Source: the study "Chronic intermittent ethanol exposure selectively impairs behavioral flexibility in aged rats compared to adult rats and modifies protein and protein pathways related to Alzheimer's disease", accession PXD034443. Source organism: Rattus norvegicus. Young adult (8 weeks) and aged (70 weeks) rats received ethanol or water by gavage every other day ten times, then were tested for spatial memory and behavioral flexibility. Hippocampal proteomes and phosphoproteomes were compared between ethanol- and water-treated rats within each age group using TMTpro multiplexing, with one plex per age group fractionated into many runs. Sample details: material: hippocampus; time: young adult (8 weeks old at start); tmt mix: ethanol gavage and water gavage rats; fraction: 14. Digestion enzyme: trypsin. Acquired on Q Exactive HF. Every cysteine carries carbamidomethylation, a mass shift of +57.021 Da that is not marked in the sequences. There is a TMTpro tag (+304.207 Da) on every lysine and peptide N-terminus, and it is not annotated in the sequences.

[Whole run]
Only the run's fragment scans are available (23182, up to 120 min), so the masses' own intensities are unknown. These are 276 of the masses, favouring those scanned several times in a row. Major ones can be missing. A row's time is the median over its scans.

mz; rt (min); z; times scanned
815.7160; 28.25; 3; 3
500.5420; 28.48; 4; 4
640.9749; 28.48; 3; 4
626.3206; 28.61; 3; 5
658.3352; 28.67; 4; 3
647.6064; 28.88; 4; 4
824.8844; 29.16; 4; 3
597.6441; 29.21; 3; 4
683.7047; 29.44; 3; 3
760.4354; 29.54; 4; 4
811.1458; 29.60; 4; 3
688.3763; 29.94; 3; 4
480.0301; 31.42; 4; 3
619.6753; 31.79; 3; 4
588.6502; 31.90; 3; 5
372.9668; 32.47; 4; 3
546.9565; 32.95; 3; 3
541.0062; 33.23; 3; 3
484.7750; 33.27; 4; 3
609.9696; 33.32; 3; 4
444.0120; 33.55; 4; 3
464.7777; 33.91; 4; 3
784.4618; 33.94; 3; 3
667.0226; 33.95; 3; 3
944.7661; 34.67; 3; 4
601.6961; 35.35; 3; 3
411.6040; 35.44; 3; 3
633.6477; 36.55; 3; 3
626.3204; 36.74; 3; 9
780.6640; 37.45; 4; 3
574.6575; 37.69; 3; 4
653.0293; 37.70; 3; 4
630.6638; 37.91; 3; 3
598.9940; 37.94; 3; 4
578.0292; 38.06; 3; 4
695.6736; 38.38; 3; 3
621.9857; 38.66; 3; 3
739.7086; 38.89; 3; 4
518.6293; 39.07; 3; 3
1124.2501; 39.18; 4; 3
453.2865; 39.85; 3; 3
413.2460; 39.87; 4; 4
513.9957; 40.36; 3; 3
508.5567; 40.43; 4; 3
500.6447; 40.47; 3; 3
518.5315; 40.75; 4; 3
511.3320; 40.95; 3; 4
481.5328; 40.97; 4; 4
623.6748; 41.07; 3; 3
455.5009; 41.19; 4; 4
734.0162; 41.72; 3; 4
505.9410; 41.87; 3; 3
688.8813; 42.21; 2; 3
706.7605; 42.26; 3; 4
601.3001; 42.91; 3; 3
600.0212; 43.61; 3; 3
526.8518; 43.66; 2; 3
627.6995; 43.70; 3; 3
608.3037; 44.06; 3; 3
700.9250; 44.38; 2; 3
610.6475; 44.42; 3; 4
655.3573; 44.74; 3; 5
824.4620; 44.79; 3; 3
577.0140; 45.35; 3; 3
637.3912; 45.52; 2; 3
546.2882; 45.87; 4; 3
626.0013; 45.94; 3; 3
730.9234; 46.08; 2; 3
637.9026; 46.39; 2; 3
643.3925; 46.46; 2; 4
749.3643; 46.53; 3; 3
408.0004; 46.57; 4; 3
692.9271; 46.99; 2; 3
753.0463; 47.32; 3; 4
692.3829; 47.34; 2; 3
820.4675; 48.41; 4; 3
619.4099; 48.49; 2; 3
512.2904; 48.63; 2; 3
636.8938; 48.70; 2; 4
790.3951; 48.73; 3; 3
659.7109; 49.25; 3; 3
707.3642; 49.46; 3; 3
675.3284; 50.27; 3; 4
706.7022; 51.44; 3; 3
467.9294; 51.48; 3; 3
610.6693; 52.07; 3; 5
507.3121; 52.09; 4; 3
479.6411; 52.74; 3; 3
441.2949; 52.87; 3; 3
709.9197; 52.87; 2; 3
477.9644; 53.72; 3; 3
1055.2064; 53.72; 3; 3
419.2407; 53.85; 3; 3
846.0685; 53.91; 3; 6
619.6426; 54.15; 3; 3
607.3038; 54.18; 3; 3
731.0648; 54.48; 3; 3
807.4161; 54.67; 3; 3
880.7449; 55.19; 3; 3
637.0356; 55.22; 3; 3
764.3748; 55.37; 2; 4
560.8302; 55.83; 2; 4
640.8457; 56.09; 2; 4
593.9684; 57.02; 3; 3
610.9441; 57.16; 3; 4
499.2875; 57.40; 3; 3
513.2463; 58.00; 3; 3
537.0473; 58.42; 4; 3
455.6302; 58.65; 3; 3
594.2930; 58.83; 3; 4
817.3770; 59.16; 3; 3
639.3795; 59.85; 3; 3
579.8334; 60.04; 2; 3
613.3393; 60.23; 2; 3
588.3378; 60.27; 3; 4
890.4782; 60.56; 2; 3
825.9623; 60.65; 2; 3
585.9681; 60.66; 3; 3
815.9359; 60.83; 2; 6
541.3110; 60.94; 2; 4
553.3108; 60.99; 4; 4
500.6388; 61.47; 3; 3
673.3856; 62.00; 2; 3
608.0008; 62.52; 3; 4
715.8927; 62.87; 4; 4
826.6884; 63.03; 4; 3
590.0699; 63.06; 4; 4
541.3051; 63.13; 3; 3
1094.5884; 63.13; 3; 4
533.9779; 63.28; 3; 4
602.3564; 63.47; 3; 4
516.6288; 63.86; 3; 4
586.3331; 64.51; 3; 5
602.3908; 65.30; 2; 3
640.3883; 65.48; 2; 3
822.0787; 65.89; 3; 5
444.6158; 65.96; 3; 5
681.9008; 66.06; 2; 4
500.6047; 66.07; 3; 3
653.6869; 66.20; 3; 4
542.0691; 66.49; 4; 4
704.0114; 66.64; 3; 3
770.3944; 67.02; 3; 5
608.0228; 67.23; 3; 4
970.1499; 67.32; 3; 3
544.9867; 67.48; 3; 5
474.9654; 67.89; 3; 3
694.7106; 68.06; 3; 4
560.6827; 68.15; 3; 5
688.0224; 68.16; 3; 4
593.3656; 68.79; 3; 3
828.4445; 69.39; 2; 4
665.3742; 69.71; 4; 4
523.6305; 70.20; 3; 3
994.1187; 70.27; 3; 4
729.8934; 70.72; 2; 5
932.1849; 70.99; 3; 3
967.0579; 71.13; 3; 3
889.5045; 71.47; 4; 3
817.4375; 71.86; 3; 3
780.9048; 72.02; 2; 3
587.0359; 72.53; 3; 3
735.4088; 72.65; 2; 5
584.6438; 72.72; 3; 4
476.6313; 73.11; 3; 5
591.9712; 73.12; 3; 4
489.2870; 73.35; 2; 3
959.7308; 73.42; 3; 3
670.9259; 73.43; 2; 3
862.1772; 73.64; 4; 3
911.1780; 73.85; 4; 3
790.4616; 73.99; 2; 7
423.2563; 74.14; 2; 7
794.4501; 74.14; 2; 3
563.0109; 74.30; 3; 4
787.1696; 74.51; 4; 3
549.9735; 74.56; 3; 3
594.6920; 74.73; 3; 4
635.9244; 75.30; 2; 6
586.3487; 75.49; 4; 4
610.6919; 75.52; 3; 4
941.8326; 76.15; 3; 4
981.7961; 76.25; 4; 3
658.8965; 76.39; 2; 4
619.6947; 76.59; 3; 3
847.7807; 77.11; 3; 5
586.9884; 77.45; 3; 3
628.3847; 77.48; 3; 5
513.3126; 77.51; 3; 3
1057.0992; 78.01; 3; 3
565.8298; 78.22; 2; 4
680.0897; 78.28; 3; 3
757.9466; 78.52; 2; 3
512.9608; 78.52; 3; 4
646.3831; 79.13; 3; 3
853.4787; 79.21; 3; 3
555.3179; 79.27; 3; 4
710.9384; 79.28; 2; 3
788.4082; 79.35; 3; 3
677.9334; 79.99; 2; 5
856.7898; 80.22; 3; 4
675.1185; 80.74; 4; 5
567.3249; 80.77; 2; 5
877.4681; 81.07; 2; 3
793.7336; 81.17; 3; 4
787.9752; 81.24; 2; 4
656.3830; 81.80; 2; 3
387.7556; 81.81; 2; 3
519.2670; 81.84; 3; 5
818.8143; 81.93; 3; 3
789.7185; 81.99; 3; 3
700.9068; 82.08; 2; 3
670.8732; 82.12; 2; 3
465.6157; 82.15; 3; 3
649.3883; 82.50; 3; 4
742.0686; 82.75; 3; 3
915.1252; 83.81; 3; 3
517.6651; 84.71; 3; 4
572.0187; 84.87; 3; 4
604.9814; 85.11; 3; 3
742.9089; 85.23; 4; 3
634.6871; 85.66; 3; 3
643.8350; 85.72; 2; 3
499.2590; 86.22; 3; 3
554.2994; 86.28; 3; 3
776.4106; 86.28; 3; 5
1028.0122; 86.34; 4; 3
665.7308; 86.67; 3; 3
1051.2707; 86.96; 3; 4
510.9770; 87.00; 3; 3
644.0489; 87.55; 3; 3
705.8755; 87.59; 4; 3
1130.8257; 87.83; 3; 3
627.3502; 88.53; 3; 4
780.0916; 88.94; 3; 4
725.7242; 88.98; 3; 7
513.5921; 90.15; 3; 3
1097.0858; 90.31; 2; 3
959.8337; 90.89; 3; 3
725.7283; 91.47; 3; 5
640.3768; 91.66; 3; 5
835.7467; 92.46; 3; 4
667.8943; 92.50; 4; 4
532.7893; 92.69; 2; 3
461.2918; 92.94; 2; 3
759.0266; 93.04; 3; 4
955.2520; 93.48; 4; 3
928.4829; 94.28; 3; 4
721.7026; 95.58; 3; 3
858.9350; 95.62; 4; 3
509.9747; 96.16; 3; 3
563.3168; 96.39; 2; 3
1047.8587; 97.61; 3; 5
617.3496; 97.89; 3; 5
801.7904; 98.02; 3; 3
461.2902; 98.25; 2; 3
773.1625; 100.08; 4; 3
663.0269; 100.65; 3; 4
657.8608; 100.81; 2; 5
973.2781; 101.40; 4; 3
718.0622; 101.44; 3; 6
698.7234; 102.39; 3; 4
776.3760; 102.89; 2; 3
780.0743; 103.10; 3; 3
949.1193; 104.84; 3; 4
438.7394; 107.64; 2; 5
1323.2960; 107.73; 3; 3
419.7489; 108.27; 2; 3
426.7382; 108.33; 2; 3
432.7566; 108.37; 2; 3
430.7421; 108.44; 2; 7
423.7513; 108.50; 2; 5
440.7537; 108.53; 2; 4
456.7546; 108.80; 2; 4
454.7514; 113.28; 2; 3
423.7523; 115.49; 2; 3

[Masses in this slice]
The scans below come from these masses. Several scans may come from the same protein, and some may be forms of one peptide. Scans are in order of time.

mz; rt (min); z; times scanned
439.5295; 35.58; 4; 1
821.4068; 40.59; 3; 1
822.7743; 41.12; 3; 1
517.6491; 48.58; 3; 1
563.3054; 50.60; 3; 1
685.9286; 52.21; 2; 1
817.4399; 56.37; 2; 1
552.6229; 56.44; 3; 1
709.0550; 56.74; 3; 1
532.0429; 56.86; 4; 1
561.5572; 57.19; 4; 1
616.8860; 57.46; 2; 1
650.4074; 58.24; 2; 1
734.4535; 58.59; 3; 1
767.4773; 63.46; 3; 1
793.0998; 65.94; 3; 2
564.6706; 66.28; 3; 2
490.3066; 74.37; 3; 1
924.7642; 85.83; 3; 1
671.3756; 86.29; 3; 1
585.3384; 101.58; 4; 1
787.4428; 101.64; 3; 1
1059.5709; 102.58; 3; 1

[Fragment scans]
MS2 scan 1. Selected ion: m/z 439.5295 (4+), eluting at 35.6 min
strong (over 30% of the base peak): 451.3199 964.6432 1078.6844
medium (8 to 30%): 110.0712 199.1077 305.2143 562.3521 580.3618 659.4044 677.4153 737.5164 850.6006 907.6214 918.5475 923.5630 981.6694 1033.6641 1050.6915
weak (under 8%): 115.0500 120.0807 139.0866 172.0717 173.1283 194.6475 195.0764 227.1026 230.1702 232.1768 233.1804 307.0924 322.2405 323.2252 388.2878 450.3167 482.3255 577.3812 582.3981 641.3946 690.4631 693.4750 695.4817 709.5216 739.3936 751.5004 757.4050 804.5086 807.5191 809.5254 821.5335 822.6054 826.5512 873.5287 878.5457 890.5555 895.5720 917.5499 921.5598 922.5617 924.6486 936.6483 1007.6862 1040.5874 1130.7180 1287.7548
Marked peaks:
y1 +K 451.3199
y2 +E 580.3618
y3 +P 677.4153
b1 +K 737.5164
b2 +L 850.6006
b3 +G 907.6214
b4 +G 964.6432
b5 +N 1078.6844
y2-18 562.3521
y3-18 659.4044
b7-17 1287.7548
a1 709.5216
a2 822.6054
a4 936.6483
a5 1050.6915
internal-GG 115.0500
internal-GN 172.0717
internal-PE-28 199.1077
internal-PE 227.1026
intact tag 305.2143
Call: KLGGNPEK [high]
Protein: Cytoplasmic aconitate hydratase (Aco1, Q63270)

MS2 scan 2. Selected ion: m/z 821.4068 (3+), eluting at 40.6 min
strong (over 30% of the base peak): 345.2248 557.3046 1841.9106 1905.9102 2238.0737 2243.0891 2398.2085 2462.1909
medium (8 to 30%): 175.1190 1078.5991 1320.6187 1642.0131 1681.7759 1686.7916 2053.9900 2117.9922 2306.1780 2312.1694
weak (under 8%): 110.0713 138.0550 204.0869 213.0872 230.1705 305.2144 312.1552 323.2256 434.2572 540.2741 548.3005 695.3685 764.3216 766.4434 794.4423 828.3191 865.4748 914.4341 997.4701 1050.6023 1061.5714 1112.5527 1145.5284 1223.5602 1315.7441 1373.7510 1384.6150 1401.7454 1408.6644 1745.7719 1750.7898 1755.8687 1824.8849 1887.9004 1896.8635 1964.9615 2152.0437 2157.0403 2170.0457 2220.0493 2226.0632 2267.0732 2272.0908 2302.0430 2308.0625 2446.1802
Marked peaks:
y1 +R 175.1190
y3 +VA 345.2248
y5 +PD 557.3046
y9 914.4341
y13 1384.6150
b1 +E 434.2572
b2 +N 548.3005
b3 +F 695.3685
b4 +V 794.4423
b5 +A 865.4748
b7 +GR 1078.5991
b10 +PPE 1401.7454
b15 1905.9102
b17 +PD 2117.9922
y5-17 540.2741
y10-64 997.4701
y12-64 1223.5602
y13-64 1320.6187
y19-64 1964.9615
b7-17 1061.5714
b15-64 1841.9106
b15-18 1887.9004
b17-64 2053.9900
a4 766.4434
a7 1050.6023
a10 1373.7510
internal-PDV 312.1552
intact tag 305.2144
Call: ENFVAGRPPEM(+15.99)GQGDPDVAR [high]
Protein: Fucose kinase (Fcsk, A0ABK0LNN2)

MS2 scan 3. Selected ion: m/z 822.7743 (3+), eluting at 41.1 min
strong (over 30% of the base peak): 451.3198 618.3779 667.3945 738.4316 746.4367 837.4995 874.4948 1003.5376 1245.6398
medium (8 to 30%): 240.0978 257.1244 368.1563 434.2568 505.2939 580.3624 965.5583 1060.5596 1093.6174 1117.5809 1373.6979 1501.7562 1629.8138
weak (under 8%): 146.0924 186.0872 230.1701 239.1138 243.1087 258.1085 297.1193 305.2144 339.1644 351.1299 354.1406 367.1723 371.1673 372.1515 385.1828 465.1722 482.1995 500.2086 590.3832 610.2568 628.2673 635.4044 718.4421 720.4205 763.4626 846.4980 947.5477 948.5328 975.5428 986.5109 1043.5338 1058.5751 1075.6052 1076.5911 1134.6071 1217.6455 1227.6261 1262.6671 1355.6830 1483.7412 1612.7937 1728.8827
Marked peaks:
y1 +K 451.3198
y2 +E 580.3624
y3 +S 667.3945
y4 +A 738.4316
y5 +V 837.4995
y6 +Q 965.5583
y7 +Q 1093.6174
b1 +E 434.2568
b2 +A 505.2939
b3 +L 618.3779
b4 +Q 746.4367
b5 +Q 874.4948
b6 +E 1003.5376
b7 +G 1060.5596
b8 +G 1117.5809
b9 +Q 1245.6398
b10 +Q 1373.6979
b11 +Q 1501.7562
b12 +Q 1629.8138
b13 +V 1728.8827
y4-18 720.4205
y6-18 947.5477
y6-17 948.5328
y7-18 1075.6052
y7-17 1076.5911
b6-17 986.5109
b7-17 1043.5338
b9-18 1227.6261
b10-18 1355.6830
b11-18 1483.7412
b12-17 1612.7937
a3 590.3832
a4 718.4421
a5 846.4980
a6 975.5428
a9 1217.6455
internal-GQ 186.0872
internal-QE-18 240.0978
internal-GGQ 243.1087
internal-QQ 257.1244
internal-QE 258.1085
internal-GGQQ 371.1673
internal-QEGG 372.1515
internal-QQQ 385.1828
intact tag 305.2144
Call: EALQQEGGQQQQVASEK [high]
Protein: Golgin A4 (Golga4, A0ABK0L400)

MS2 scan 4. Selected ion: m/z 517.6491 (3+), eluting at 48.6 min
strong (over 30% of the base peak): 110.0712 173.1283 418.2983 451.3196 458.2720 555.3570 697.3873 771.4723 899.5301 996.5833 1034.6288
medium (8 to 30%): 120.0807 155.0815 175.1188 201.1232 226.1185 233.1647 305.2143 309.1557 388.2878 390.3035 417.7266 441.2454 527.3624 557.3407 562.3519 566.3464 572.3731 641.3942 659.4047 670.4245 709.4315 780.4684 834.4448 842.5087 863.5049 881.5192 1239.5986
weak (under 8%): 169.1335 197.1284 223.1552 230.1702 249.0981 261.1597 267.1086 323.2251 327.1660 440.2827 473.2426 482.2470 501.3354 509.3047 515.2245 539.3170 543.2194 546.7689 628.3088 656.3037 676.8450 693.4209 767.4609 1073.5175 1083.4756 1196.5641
Marked peaks:
y1 +R 175.1188
y4 +PVS 458.2720
y5 +V 557.3407
y6 +L 670.4245
y7 +T 771.4723
y8 +A 842.5087
y9 +G 899.5301
y10 +P 996.5833
b1 +L 418.2983
b2 +H 555.3570
b4 +PG 709.4315
b5 +A 780.4684
b6 +T 881.5192
y4-17 441.2454
b6-18 863.5049
a1 390.3035
a2 527.3624
internal-PG 155.0815
internal-VP-28 169.1335
internal-VP 197.1284
internal-PGA 226.1185
internal-PGAT 327.1660
internal-PGATLV 539.3170
immonium H 110.0712
intact tag 305.2143
Call: LHPGATLVPVSR [high]
Protein: Potassium channel tetramerization domain containing 17 (Kctd17, A0A8I6AKZ1)

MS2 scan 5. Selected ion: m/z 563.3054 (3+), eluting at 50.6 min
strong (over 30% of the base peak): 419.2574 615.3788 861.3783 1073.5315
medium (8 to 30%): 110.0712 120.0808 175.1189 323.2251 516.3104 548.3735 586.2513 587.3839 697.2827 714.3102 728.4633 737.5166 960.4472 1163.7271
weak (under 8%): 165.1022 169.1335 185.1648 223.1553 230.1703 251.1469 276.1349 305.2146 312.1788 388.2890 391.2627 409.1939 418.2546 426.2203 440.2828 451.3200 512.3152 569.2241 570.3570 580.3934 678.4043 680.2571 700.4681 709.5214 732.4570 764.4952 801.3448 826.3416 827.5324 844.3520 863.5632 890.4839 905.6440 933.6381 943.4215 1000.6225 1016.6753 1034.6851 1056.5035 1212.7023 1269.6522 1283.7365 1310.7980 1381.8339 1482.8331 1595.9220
Marked peaks:
y1 +R 175.1189
y2 +H 312.1788
y3 +N 426.2203
y4 +C 586.2513
y5 +Q 714.3102
y6 +F 861.3783
y7 +V 960.4472
y8 +L 1073.5315
y10 +PV 1269.6522
b1 +N 419.2574
b2 +P 516.3104
b3 +V 615.3788
b4 +L 728.4633
b5 +V 827.5324
y3-17 409.1939
y4-17 569.2241
y5-17 697.2827
y6-17 844.3520
y7-17 943.4215
y8-17 1056.5035
a1 391.2627
a3 587.3839
a4 700.4681
internal-FQ 276.1349
immonium H 110.0712
immonium F 120.0808
intact tag 305.2146
Call: NPVLVFQCNHR [high]
Protein: E3 ubiquitin-protein ligase parkin (Prkn, Q9JK66)

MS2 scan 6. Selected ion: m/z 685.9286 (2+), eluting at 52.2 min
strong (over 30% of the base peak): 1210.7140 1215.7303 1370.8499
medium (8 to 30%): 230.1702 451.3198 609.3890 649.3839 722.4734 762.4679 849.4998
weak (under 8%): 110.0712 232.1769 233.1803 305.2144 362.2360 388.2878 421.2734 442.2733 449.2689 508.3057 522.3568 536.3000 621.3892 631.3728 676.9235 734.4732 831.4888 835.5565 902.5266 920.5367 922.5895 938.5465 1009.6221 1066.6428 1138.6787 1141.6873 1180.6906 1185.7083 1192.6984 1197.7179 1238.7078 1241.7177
Marked peaks:
y1 +K 451.3198
y2 +A 522.3568
y3 +S 609.3890
y4 +L 722.4734
y5 +L 835.5565
y6 +S 922.5895
y7 +S 1009.6221
b1 +G 362.2360
b2 +S 449.2689
b3 +S 536.3000
b4 +L 649.3839
b5 +L 762.4679
b6 +S 849.4998
b7 +A 920.5367
b4-18 631.3728
b6-18 831.4888
b7-18 902.5266
a2 421.2734
a3 508.3057
a4 621.3892
a5 734.4732
p-18^2 676.9235
p 1370.8499
intact tag 305.2144
Call: GSSLLSAK [high]
Protein: MAP7 domain-containing protein 2 (Map7d2, D4A4L4)

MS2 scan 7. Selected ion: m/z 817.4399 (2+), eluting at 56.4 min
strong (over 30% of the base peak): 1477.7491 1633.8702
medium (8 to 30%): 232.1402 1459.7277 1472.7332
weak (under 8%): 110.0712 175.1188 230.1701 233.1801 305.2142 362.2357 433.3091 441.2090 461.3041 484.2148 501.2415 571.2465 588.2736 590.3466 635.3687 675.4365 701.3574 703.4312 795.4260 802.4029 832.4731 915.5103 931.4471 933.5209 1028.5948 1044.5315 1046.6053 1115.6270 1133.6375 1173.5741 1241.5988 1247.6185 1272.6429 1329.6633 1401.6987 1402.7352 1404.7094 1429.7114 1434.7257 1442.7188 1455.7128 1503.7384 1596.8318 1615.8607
Marked peaks:
y1 +R 175.1188
y2 +G 232.1402
y5 +PGD 501.2415
y6 +S 588.2736
y7 +I 701.3574
y8 +T 802.4029
y9 +E 931.4471
y10 +I 1044.5315
y11 +E 1173.5741
y12 +V 1272.6429
b1 +G 362.2357
b2 +V 461.3041
b3 +E 590.3466
b4 +I 703.4312
b5 +E 832.4731
b6 +T 933.5209
b7 +I 1046.6053
b8 +S 1133.6375
b11 +PGD 1402.7352
y5-17 484.2148
y6-17 571.2465
b6-18 915.5103
b7-18 1028.5948
b8-18 1115.6270
a2 433.3091
a4 675.4365
p 1633.8702
intact tag 305.2142
Call: GVEIETISPGDGR [high]
Protein: Peptidyl-prolyl cis-trans isomerase FKBP1B (Fkbp1b, P97534)

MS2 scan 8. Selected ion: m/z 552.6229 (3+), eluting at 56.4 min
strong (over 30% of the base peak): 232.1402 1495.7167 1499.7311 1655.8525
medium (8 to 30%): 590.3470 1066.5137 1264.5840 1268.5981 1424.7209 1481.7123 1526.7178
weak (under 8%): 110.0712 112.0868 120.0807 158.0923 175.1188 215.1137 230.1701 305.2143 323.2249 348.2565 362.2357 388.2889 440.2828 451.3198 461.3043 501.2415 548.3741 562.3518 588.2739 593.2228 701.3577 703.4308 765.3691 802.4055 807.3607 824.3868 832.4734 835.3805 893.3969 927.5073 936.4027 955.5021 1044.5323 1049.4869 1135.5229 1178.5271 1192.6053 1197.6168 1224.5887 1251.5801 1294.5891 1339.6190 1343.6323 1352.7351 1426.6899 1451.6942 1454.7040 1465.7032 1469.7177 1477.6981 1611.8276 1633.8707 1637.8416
Compared with scan 7, the neutral mass is about 21.98 Da heavier. Recurring here: scan 7's b3, b4, y1, y2, y5, y6, y7 and y8. Moved by the same mass: scan 7's b6 to 955.5021, b11 to 1424.7209, y10 to 1066.5137.
Marked peaks:
y1 +R 175.1188
y2 +G 232.1402
y5 +PGD 501.2415
y6 +S 588.2739
y7 +I 701.3577
y8 +T 802.4055
y10 +IE(+21.98) 1066.5137
b1 +G 362.2357
b2 +V 461.3043
b3 +E 590.3470
b4 +I 703.4308
b6 +E(+21.98)T 955.5021
b11 1424.7209
y1-17 158.0923
y2-17 215.1137
y9-17 936.4027
y10-17 1049.4869
y11-17 1178.5271
a3 562.3518
a6 927.5073
p 1655.8525
immonium R-17 112.0868
intact tag 305.2143
Call: GVEIETISPGDGR with a sodium ion in place of a proton (+21.982 Da) (unlocalised) [fairly high]
Protein: Peptidyl-prolyl cis-trans isomerase FKBP1B (Fkbp1b, P97534)

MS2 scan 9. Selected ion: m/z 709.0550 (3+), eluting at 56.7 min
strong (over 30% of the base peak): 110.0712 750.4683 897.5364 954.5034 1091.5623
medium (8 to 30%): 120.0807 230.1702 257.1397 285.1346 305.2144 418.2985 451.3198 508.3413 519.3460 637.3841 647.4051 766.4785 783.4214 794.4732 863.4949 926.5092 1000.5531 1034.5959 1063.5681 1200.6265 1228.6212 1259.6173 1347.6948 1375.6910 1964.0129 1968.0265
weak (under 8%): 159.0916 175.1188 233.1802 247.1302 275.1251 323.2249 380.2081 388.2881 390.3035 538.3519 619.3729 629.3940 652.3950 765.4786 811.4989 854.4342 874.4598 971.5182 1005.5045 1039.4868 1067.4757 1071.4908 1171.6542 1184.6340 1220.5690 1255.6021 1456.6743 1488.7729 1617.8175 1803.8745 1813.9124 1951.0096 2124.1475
Marked peaks:
y1 +K 451.3198
y2 +G 508.3413
y3 +E 637.3841
y4 +L 750.4683
y5 +F 897.5364
y6 +H 1034.5959
y7 +H 1171.6542
y11^2 854.4342
b1 +I 418.2985
b2 +T 519.3460
b3 +Q 647.4051
b4 +F 794.4732
b5 +C 954.5034
b6 +H 1091.5623
b7 +H 1228.6212
b8 +F 1375.6910
b9 +L 1488.7729
b10 +E 1617.8175
y3-18 619.3729
b3-18 629.3940
a1 390.3035
a4 766.4785
a5 926.5092
a6 1063.5681
a7 1200.6265
a8 1347.6948
internal-HH-28 247.1302
internal-HF-28 257.1397
internal-HH 275.1251
internal-HF 285.1346
immonium H 110.0712
immonium F 120.0807
intact tag 305.2144
Call: ITQFCHHFLEGK [high]
Protein: Protein disulfide-isomerase (P4hb, P04785)

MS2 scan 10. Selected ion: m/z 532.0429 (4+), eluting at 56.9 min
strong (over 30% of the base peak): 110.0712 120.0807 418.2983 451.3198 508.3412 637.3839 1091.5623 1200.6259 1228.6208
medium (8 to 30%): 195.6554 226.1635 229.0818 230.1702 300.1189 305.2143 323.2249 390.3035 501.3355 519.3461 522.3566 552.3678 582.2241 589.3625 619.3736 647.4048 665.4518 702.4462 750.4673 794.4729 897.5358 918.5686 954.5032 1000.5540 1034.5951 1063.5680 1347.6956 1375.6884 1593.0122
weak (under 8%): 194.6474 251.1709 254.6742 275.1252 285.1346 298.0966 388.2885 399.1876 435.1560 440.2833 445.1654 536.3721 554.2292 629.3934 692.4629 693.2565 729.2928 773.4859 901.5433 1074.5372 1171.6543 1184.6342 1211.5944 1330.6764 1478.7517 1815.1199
Same neutral mass as scan 9, at another charge and at about the same time. Recurring here: scan 9's b8, y1, y2, y3, y4, y5, y6 and y7.
Marked peaks:
y1 +K 451.3198
y1^2 226.1635
y2 +G 508.3412
y2^2 254.6742
y3 +E 637.3839
y4 +L 750.4673
y5 +F 897.5358
y6 +H 1034.5951
y7 +H 1171.6543
y9 +FC 1478.7517
b1 +I 418.2983
b2 +T 519.3461
b3 +Q 647.4048
b4 +F 794.4729
b5 +C 954.5032
b6 +H 1091.5623
b7 +H 1228.6208
b8 +F 1375.6884
y3-18 619.3736
b2-18 501.3355
b3-18 629.3934
b6-17 1074.5372
b7-17 1211.5944
a1 390.3035
a6 1063.5680
a7 1200.6259
a8 1347.6956
internal-HH 275.1252
internal-HF 285.1346
internal-CH 298.0966
internal-CHH 435.1560
internal-FCH 445.1654
internal-FCHH 582.2241
immonium H 110.0712
immonium F 120.0807
intact tag 305.2143
Call: ITQFCHHFLEGK [high]
Protein: Protein disulfide-isomerase (P4hb, P04785)

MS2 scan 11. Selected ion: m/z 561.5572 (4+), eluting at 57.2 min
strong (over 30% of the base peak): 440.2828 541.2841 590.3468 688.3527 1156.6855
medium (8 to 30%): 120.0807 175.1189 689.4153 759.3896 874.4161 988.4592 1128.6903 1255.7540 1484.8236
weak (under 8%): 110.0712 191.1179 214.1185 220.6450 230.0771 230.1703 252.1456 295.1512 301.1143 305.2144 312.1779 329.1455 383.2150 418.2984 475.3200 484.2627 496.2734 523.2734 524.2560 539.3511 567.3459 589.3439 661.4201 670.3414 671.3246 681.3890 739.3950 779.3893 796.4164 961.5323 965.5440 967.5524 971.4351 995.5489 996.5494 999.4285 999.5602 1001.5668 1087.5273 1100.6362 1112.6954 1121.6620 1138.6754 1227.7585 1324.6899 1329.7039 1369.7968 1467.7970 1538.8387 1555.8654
Marked peaks:
y1 +R 175.1189
y2 +H 312.1779
y3 +A 383.2150
b3 +VRE 689.4153
y2-17 295.1512
b6-17 1001.5668
a3 661.4201
immonium H 110.0712
intact tag 305.2144
Call: VRELESDLITERDAHR [low]
Protein: Golgin A4 (Golga4, A0ABK0L400), if the peptide is right

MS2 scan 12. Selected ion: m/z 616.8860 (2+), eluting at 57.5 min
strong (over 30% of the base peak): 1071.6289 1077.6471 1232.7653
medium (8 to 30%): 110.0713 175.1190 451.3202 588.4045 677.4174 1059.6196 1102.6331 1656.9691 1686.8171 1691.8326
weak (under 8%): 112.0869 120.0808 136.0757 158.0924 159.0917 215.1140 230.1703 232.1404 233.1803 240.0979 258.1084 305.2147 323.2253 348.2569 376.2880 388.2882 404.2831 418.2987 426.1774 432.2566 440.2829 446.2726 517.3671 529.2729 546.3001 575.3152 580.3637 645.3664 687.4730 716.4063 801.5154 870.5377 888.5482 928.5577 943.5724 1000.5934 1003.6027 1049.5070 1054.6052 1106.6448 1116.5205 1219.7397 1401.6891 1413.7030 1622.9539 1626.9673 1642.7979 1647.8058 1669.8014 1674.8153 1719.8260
Marked peaks:
y1 +R 175.1190
y2 +G 232.1404
y4 +SI 432.2566
y5 +N 546.3001
y6 +V 645.3664
y7 +A 716.4063
b1 +V 404.2831
b2 +L 517.3671
b3 +A 588.4045
b4 +V 687.4730
b5 +N 801.5154
b6 +S 888.5482
y1-17 158.0924
y2-17 215.1140
y5-17 529.2729
b6-18 870.5377
a1 376.2880
p 1232.7653
immonium R-17 112.0869
intact tag 305.2147
Call: VLAVNSIGR [fairly high]
Protein: Receptor-type tyrosine-protein phosphatase F (Ptprf, Q64604)

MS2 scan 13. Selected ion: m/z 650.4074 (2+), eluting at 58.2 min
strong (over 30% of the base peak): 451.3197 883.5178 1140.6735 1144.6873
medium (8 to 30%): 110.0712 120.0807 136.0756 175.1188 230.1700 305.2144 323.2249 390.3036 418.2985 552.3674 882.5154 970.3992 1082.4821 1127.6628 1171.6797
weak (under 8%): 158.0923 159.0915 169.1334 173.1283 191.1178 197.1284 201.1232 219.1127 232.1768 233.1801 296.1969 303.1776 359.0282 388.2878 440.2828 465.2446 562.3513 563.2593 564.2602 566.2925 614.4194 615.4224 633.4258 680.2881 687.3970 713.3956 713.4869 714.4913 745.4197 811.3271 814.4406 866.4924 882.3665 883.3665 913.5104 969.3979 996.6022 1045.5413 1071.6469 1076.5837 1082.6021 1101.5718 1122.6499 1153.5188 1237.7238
Marked peaks:
y1 +R 175.1188
y8 882.5154
b1 +L 418.2985
b3 +PV 614.4194
b4 +V 713.4869
y1-17 158.0923
a1 390.3036
intact tag 305.2144
Call: LPVVVQNAR [fairly high]
Protein: Fucose kinase (Fcsk, A0ABK0LNN2)

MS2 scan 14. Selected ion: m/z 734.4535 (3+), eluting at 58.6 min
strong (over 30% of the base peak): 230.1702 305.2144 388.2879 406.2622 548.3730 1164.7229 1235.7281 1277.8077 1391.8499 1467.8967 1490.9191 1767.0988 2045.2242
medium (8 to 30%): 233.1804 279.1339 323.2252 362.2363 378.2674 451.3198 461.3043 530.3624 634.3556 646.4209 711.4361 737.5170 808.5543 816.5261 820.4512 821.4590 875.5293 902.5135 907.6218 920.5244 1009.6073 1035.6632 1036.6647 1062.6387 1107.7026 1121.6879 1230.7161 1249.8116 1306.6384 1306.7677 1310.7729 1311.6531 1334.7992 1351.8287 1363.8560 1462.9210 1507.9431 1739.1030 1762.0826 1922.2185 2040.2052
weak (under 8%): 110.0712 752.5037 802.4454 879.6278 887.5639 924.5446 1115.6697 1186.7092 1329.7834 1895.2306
Marked peaks:
y2 +PY 279.1339
y3 +K 711.4361
y5 +NV 924.5446
b1 +K 737.5170
b2 +A 808.5543
b3 +V 907.6218
b4 +E 1036.6647
b5 +A 1107.7026
b6 +G 1164.7229
b7 +L 1277.8077
b8 +N 1391.8499
b9 +V 1490.9191
a3 879.6278
a7 1249.8116
a8 1363.8560
a9 1462.9210
internal-NVK 646.4209
intact tag 305.2144
Call: KAVEAGLNVKPY [high]
Protein: Cytoplasmic aconitate hydratase (Aco1, Q63270)

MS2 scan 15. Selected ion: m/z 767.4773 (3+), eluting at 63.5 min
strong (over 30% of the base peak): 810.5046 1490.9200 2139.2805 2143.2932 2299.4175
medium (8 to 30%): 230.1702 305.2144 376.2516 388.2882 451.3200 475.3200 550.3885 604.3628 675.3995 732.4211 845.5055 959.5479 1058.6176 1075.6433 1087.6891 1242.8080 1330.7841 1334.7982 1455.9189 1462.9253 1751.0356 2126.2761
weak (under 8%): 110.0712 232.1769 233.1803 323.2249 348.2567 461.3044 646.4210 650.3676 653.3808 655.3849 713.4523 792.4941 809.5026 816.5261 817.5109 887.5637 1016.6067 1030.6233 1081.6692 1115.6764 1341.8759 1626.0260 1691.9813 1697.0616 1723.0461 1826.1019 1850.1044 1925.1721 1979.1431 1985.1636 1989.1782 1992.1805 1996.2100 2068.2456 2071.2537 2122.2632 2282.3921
Marked peaks:
y1 +K 451.3200
y2 +V 550.3885
y3 +Y 713.4523
y4 +P 810.5046
y5 +K 1242.8080
y6 +V 1341.8759
y7 +N 1455.9189
y9 +GL 1626.0260
y10 +A 1697.0616
y11 +E 1826.1019
y12 +V 1925.1721
b1 +A 376.2516
b2 +V 475.3200
b3 +E 604.3628
b4 +A 675.3995
b5 +G 732.4211
b6 +L 845.5055
b7 +N 959.5479
b8 +V 1058.6176
b9 +K 1490.9200
b11 +PY 1751.0356
b12 +V 1850.1044
y4-18 792.4941
a1 348.2567
a6 817.5109
a8 1030.6233
a9 1462.9253
a11 1723.0461
internal-NVK 646.4210
intact tag 305.2144
Call: AVEAGLNVKPYVK [high]
Protein: Cytoplasmic aconitate hydratase (Aco1, Q63270)

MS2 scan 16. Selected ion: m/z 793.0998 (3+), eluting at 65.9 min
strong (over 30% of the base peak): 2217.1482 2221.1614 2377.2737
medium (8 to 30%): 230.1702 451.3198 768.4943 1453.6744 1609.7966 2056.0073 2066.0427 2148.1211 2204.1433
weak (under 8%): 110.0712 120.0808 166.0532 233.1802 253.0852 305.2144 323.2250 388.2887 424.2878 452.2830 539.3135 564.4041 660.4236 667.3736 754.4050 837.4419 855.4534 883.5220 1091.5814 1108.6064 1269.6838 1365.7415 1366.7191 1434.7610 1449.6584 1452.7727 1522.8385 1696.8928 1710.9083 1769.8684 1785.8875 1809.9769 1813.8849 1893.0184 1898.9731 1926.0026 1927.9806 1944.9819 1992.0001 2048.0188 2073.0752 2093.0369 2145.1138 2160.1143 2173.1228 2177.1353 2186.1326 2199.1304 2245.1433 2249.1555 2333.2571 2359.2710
Marked peaks:
y1 +K 451.3198
y2 +L 564.4041
y4 +GF 768.4943
y5 +D 883.5220
y9 1269.6838
y11 +PR 1522.8385
y13 +ST 1710.9083
y15 +SQ 1926.0026
b1 +F 452.2830
b2 +S 539.3135
b3 +Q 667.3736
b4 +S 754.4050
b5 +T 855.4534
b7 +PR 1108.6064
b12 1609.7966
b14 +GF 1813.8849
b5-18 837.4419
b7-17 1091.5814
a1 424.2878
a14 1785.8875
p 2377.2737
immonium F 120.0808
intact tag 305.2144
Call: FSQSTPRPTGMDGFLK [high]
Protein: MAP7 domain-containing protein 2 (Map7d2, D4A4L4)

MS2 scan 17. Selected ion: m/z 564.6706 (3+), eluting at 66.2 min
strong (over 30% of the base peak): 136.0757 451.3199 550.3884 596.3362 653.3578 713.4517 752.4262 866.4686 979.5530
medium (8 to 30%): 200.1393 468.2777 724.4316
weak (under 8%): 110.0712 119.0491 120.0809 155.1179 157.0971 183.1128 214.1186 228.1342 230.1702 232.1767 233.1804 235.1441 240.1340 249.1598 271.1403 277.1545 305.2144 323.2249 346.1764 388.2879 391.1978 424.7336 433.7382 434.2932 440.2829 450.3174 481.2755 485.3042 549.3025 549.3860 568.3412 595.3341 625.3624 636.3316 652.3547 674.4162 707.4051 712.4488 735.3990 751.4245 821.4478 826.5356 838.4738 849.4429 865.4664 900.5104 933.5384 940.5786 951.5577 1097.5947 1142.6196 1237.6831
Marked peaks:
y1 +K 451.3199
y2 +V 550.3884
y3 +Y 713.4517
y4 +L 826.5356
y5 +N 940.5786
b1 +Y 468.2777
b2 +Q 596.3362
b3 +G 653.3578
b4 +V 752.4262
b5 +N 866.4686
b6 +L 979.5530
b7 +Y 1142.6196
y1-17 434.2932
b3-17 636.3316
b4-17 735.3990
b5-17 849.4429
a1 440.2829
a2 568.3412
a3 625.3624
a4 724.4316
a5 838.4738
a6 951.5577
internal-GV 157.0971
internal-NL-28 200.1393
internal-VN 214.1186
internal-NL 228.1342
internal-LY-28 249.1598
internal-GVN 271.1403
internal-LY 277.1545
internal-NLY 391.1978
immonium Y 136.0757
intact tag 305.2144
Call: YQGVNLYVK [high]
Protein: Polyadenylate-binding protein 1 (Pabpc1, Q9EPH8)

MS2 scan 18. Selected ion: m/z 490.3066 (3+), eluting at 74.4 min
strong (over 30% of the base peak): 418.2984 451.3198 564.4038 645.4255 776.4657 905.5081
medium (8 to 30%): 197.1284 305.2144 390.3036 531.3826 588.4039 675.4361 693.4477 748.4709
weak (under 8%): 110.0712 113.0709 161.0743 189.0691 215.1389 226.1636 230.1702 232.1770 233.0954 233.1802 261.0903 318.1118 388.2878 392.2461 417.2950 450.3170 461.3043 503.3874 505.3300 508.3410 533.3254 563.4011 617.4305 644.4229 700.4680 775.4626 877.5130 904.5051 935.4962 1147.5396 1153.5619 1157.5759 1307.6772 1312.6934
Marked peaks:
y1 +K 451.3198
y1^2 226.1636
y2 +I 564.4038
y3 +E 693.4477
b1 +L 418.2984
b2 +I 531.3826
b3 +G 588.4039
b4 +G 645.4255
b5 +M 776.4657
b6 +E 905.5081
y3-18 675.4361
a1 390.3036
a2 503.3874
a4 617.4305
a5 748.4709
a6 877.5130
internal-GM-28 161.0743
internal-GM 189.0691
internal-ME-28 233.0954
internal-ME 261.0903
internal-GME 318.1118
intact tag 305.2144
Call: LIGGMEIK [high]
Protein: Protein OSCP1 (Oscp1, Q4QQS3)

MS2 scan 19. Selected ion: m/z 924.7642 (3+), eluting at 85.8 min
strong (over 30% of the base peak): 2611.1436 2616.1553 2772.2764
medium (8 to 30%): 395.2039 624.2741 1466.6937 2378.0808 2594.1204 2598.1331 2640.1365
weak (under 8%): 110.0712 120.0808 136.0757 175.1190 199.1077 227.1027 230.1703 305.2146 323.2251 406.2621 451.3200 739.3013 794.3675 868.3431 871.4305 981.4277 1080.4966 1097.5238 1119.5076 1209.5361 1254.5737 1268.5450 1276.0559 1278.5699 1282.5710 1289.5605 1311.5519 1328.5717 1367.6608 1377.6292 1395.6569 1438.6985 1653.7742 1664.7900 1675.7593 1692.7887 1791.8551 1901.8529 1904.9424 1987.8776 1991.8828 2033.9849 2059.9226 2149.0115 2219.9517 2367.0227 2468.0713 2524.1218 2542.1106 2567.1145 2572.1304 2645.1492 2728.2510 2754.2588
Marked peaks:
y1 +R 175.1190
y3 +YG 395.2039
y5 +ND 624.2741
y6 +D 739.3013
y7 +E 868.3431
y8 +L 981.4277
y9 +V 1080.4966
y10 +E 1209.5361
y12 +AP 1377.6292
y14 +YL 1653.7742
y16 +PE(+21.98) 1901.8529
y18 +GT 2059.9226
y19 +C 2219.9517
y20 +F 2367.0227
b1 +T 406.2621
b5 871.4305
b7 +PE(+21.98) 1119.5076
b8 +Y 1282.5710
b9 +L 1395.6569
b10 +A 1466.6937
b12 +PE 1692.7887
b13 +V 1791.8551
b14 +L 1904.9424
b15 +E 2033.9849
b16 +D 2149.0115
b18 +ND 2378.0808
y11-17 1289.5605
b19-17 2524.1218
a8 1254.5737
a9 1367.6608
a10 1438.6985
a12 1664.7900
p 2772.2764
immonium F 120.0808
immonium Y 136.0757
intact tag 305.2146
Call: TFCGTPEYLAPEVLEDNDYGR plus a sodium ion in place of a proton (+21.982 Da), site not determined [fairly high]
Protein: RAC-gamma serine/threonine-protein kinase (Akt3, Q63484) (or a close relative)

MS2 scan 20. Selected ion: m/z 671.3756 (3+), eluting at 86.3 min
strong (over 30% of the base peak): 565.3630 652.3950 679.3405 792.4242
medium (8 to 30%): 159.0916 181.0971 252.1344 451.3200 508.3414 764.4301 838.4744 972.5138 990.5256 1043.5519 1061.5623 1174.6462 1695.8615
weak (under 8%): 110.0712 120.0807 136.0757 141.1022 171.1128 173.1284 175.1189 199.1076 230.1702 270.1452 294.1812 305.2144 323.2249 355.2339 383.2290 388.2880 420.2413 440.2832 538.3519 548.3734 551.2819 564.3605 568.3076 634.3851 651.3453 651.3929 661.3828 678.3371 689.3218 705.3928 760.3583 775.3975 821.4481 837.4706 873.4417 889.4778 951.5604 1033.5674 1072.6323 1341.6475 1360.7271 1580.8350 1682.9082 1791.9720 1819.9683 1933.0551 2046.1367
Marked peaks:
y1 +K 451.3200
y2 +G 508.3414
y3 +G 565.3630
y4 +S 652.3950
y5 +W 838.4744
y6 +L 951.5604
b1 +D 420.2413
b2 +M 551.2819
b3 +Q 679.3405
b4 +L 792.4242
b5 +P 889.4778
b6 +T 990.5256
b7 +A 1061.5623
b8 +L 1174.6462
b9 +W 1360.7271
y4-18 634.3851
y5-17 821.4481
b4-17 775.3975
b6-18 972.5138
b7-18 1043.5519
a3 651.3453
a4 764.4301
a7 1033.5674
internal-PT-28 171.1128
internal-PT-18 181.0971
internal-PT 199.1076
internal-PTA-18 252.1344
internal-PTA 270.1452
internal-LPTA 383.2290
immonium W 159.0916
intact tag 305.2144
Call: DMQLPTALWSGGK [high]
Protein: Lysosomal acid lipase/cholesteryl ester hydrolase (Lipa, Q64194)

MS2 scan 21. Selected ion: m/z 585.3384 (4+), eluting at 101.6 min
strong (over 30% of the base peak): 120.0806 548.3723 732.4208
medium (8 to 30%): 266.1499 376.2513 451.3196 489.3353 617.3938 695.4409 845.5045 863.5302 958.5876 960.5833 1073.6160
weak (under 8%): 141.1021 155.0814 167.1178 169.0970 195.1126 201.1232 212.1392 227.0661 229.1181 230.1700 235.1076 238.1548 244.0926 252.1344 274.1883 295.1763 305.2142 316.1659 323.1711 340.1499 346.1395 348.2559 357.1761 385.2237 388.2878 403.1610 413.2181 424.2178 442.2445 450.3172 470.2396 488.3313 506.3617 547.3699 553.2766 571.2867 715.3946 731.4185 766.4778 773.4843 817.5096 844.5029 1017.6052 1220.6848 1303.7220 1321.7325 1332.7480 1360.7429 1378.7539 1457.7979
Marked peaks:
y1 +K 451.3196
y2 +P 548.3723
y3 +F 695.4409
y4 +A 766.4778
y5 +P 863.5302
y6 +P 960.5833
y7 +G 1017.6052
b1 +A 376.2513
b2 +L 489.3353
b3 +Q 617.3938
b4 +D 732.4208
b5 +I 845.5045
b6 +L 958.5876
b7 +D 1073.6160
b8 +F 1220.6848
b9 +T 1321.7325
b10 +G 1378.7539
b4-17 715.3946
b9-18 1303.7220
b10-18 1360.7429
b11-18 1457.7979
a1 348.2559
a5 817.5096
internal-PA-28 141.1021
internal-GP 155.0814
internal-PP-28 167.1178
internal-PA 169.0970
internal-PP 195.1126
internal-DI-28 201.1232
internal-DI 229.1181
internal-QD 244.0926
internal-GPP 252.1344
internal-PPA 266.1499
internal-PAF 316.1659
internal-GPPA 323.1711
internal-LQD 357.1761
internal-PPAF 413.2181
immonium F 120.0806
intact tag 305.2142
Call: ALQDILDFTGPPAFPK [high]
Protein: MAP7 domain-containing protein 2 (Map7d2, D4A4L4)

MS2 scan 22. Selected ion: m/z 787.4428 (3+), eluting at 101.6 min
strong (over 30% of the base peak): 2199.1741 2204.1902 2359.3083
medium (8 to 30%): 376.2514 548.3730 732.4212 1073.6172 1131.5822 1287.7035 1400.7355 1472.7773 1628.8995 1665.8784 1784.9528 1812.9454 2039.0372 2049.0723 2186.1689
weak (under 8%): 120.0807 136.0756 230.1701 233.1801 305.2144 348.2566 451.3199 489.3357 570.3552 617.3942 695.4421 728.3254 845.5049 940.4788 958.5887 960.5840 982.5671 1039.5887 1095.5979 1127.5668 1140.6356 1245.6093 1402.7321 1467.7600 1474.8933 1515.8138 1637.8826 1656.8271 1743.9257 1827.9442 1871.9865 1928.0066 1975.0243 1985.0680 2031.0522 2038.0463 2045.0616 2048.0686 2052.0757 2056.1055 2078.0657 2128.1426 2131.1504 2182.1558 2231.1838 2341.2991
Marked peaks: -
Call: unknown

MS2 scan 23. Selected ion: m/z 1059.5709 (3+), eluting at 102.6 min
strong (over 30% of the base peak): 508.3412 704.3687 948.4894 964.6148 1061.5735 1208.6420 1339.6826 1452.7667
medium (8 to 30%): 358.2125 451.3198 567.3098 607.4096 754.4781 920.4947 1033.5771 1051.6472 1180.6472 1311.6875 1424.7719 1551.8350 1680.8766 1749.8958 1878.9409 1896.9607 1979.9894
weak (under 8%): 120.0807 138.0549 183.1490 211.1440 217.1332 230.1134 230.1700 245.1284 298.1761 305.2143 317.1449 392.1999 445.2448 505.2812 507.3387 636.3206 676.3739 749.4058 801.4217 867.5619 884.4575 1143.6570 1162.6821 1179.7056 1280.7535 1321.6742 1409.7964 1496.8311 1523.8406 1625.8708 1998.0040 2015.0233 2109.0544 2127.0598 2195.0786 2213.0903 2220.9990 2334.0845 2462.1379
Marked peaks:
y1 +K 451.3198
y2 +G 508.3412
y3 +V 607.4096
y4 +F 754.4781
y5 +L 867.5619
y6 +P 964.6148
y7 +S 1051.6472
y8 +Q 1179.7056
y9 +T 1280.7535
y10 +E 1409.7964
y11 +S 1496.8311
y12 +E 1625.8708
b2 +FD 567.3098
b3 +H 704.3687
b4 +P 801.4217
b5 +F 948.4894
b6 +I 1061.5735
b7 +F 1208.6420
b8 +M 1339.6826
b9 +I 1452.7667
b10 +V 1551.8350
b11 +E 1680.8766
b12^2 +S 884.4575
b13 +E 1896.9607
b14 +T 1998.0040
b16 +QS 2213.0903
y8-17 1162.6821
b8-18 1321.6742
b12-18 1749.8958
b13-18 1878.9409
b14-18 1979.9894
b16-18 2195.0786
a3 676.3739
a5 920.4947
a6 1033.5771
a7 1180.6472
a8 1311.6875
a9 1424.7719
a10 1523.8406
internal-PL-28 183.1490
internal-PL 211.1440
internal-PF-28 217.1332
internal-TQ 230.1134
internal-PF 245.1284
internal-SPL 298.1761
internal-TQS 317.1449
internal-PFI 358.2125
internal-IFM 392.1999
internal-SPLF 445.2448
internal-PFIF 505.2812
internal-PFIFM 636.3206
internal-PFIFMI 749.4058
immonium F 120.0807
intact tag 305.2143
Call: FDHPFIFMIVESETQSPLFVGK [high]
Protein: Alpha-1-antiproteinase (Serpina1, P17475)

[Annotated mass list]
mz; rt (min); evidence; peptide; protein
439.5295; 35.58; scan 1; KLGGNPEK; Aco1
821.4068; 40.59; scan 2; ENFVAGRPPEM(+15.99)GQGDPDVAR; Fcsk
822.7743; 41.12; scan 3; EALQQEGGQQQQVASEK; Golga4
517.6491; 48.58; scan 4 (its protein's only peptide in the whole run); LHPGATLVPVSR; Kctd17 (rests on one peptide)
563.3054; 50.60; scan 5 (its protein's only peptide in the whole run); NPVLVFQCNHR; Prkn (rests on one peptide)
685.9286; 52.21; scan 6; GSSLLSAK; Map7d2
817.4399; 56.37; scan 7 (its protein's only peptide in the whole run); GVEIETISPGDGR; Fkbp1b (rests on one peptide)
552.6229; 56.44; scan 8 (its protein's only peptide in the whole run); GVEIETISPGDGR + a sodium ion in place of a proton (+21.982 Da) (site open); Fkbp1b (rests on one peptide)
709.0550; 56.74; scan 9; ITQFCHHFLEGK; P4hb
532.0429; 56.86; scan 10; ITQFCHHFLEGK; P4hb
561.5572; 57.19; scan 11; VRELESDLITERDAHR (uncertain); Golga4, if the peptide is right
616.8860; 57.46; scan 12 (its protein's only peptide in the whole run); VLAVNSIGR; Ptprf (rests on one peptide)
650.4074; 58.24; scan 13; LPVVVQNAR; Fcsk
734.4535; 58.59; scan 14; KAVEAGLNVKPY; Aco1
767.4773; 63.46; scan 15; AVEAGLNVKPYVK; Aco1
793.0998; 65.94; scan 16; FSQSTPRPTGMDGFLK; Map7d2
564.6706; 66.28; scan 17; YQGVNLYVK; Pabpc1
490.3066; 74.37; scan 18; LIGGMEIK; Oscp1
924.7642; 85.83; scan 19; TFCGTPEYLAPEVLEDNDYGR with a sodium ion in place of a proton (+21.982 Da); the site is not settled; Akt3 (or a close relative)
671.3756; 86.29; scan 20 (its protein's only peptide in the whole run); DMQLPTALWSGGK; Lipa (rests on one peptide)
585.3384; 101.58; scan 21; ALQDILDFTGPPAFPK; Map7d2
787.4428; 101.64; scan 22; unknown; -
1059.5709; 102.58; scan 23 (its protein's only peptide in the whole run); FDHPFIFMIVESETQSPLFVGK; Serpina1 (rests on one peptide)

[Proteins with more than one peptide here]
- Scans 1, 14 and 15: 3 peptides of Cytoplasmic aconitate hydratase (Aco1, Q63270). These scans cover residues 106-113 and 455-468 of its 889 residues.
- Scans 2 and 13: 2 peptides of Fucose kinase (Fcsk, A0ABK0LNN2). These scans cover residues 328-347 and 1002-1010 of its 1139 residues.
- Scans 6, 16 and 21: 3 peptides of MAP7 domain-containing protein 2 (Map7d2, D4A4L4). These scans cover residues 23-30, 39-54 and 716-731 of its 763 residues.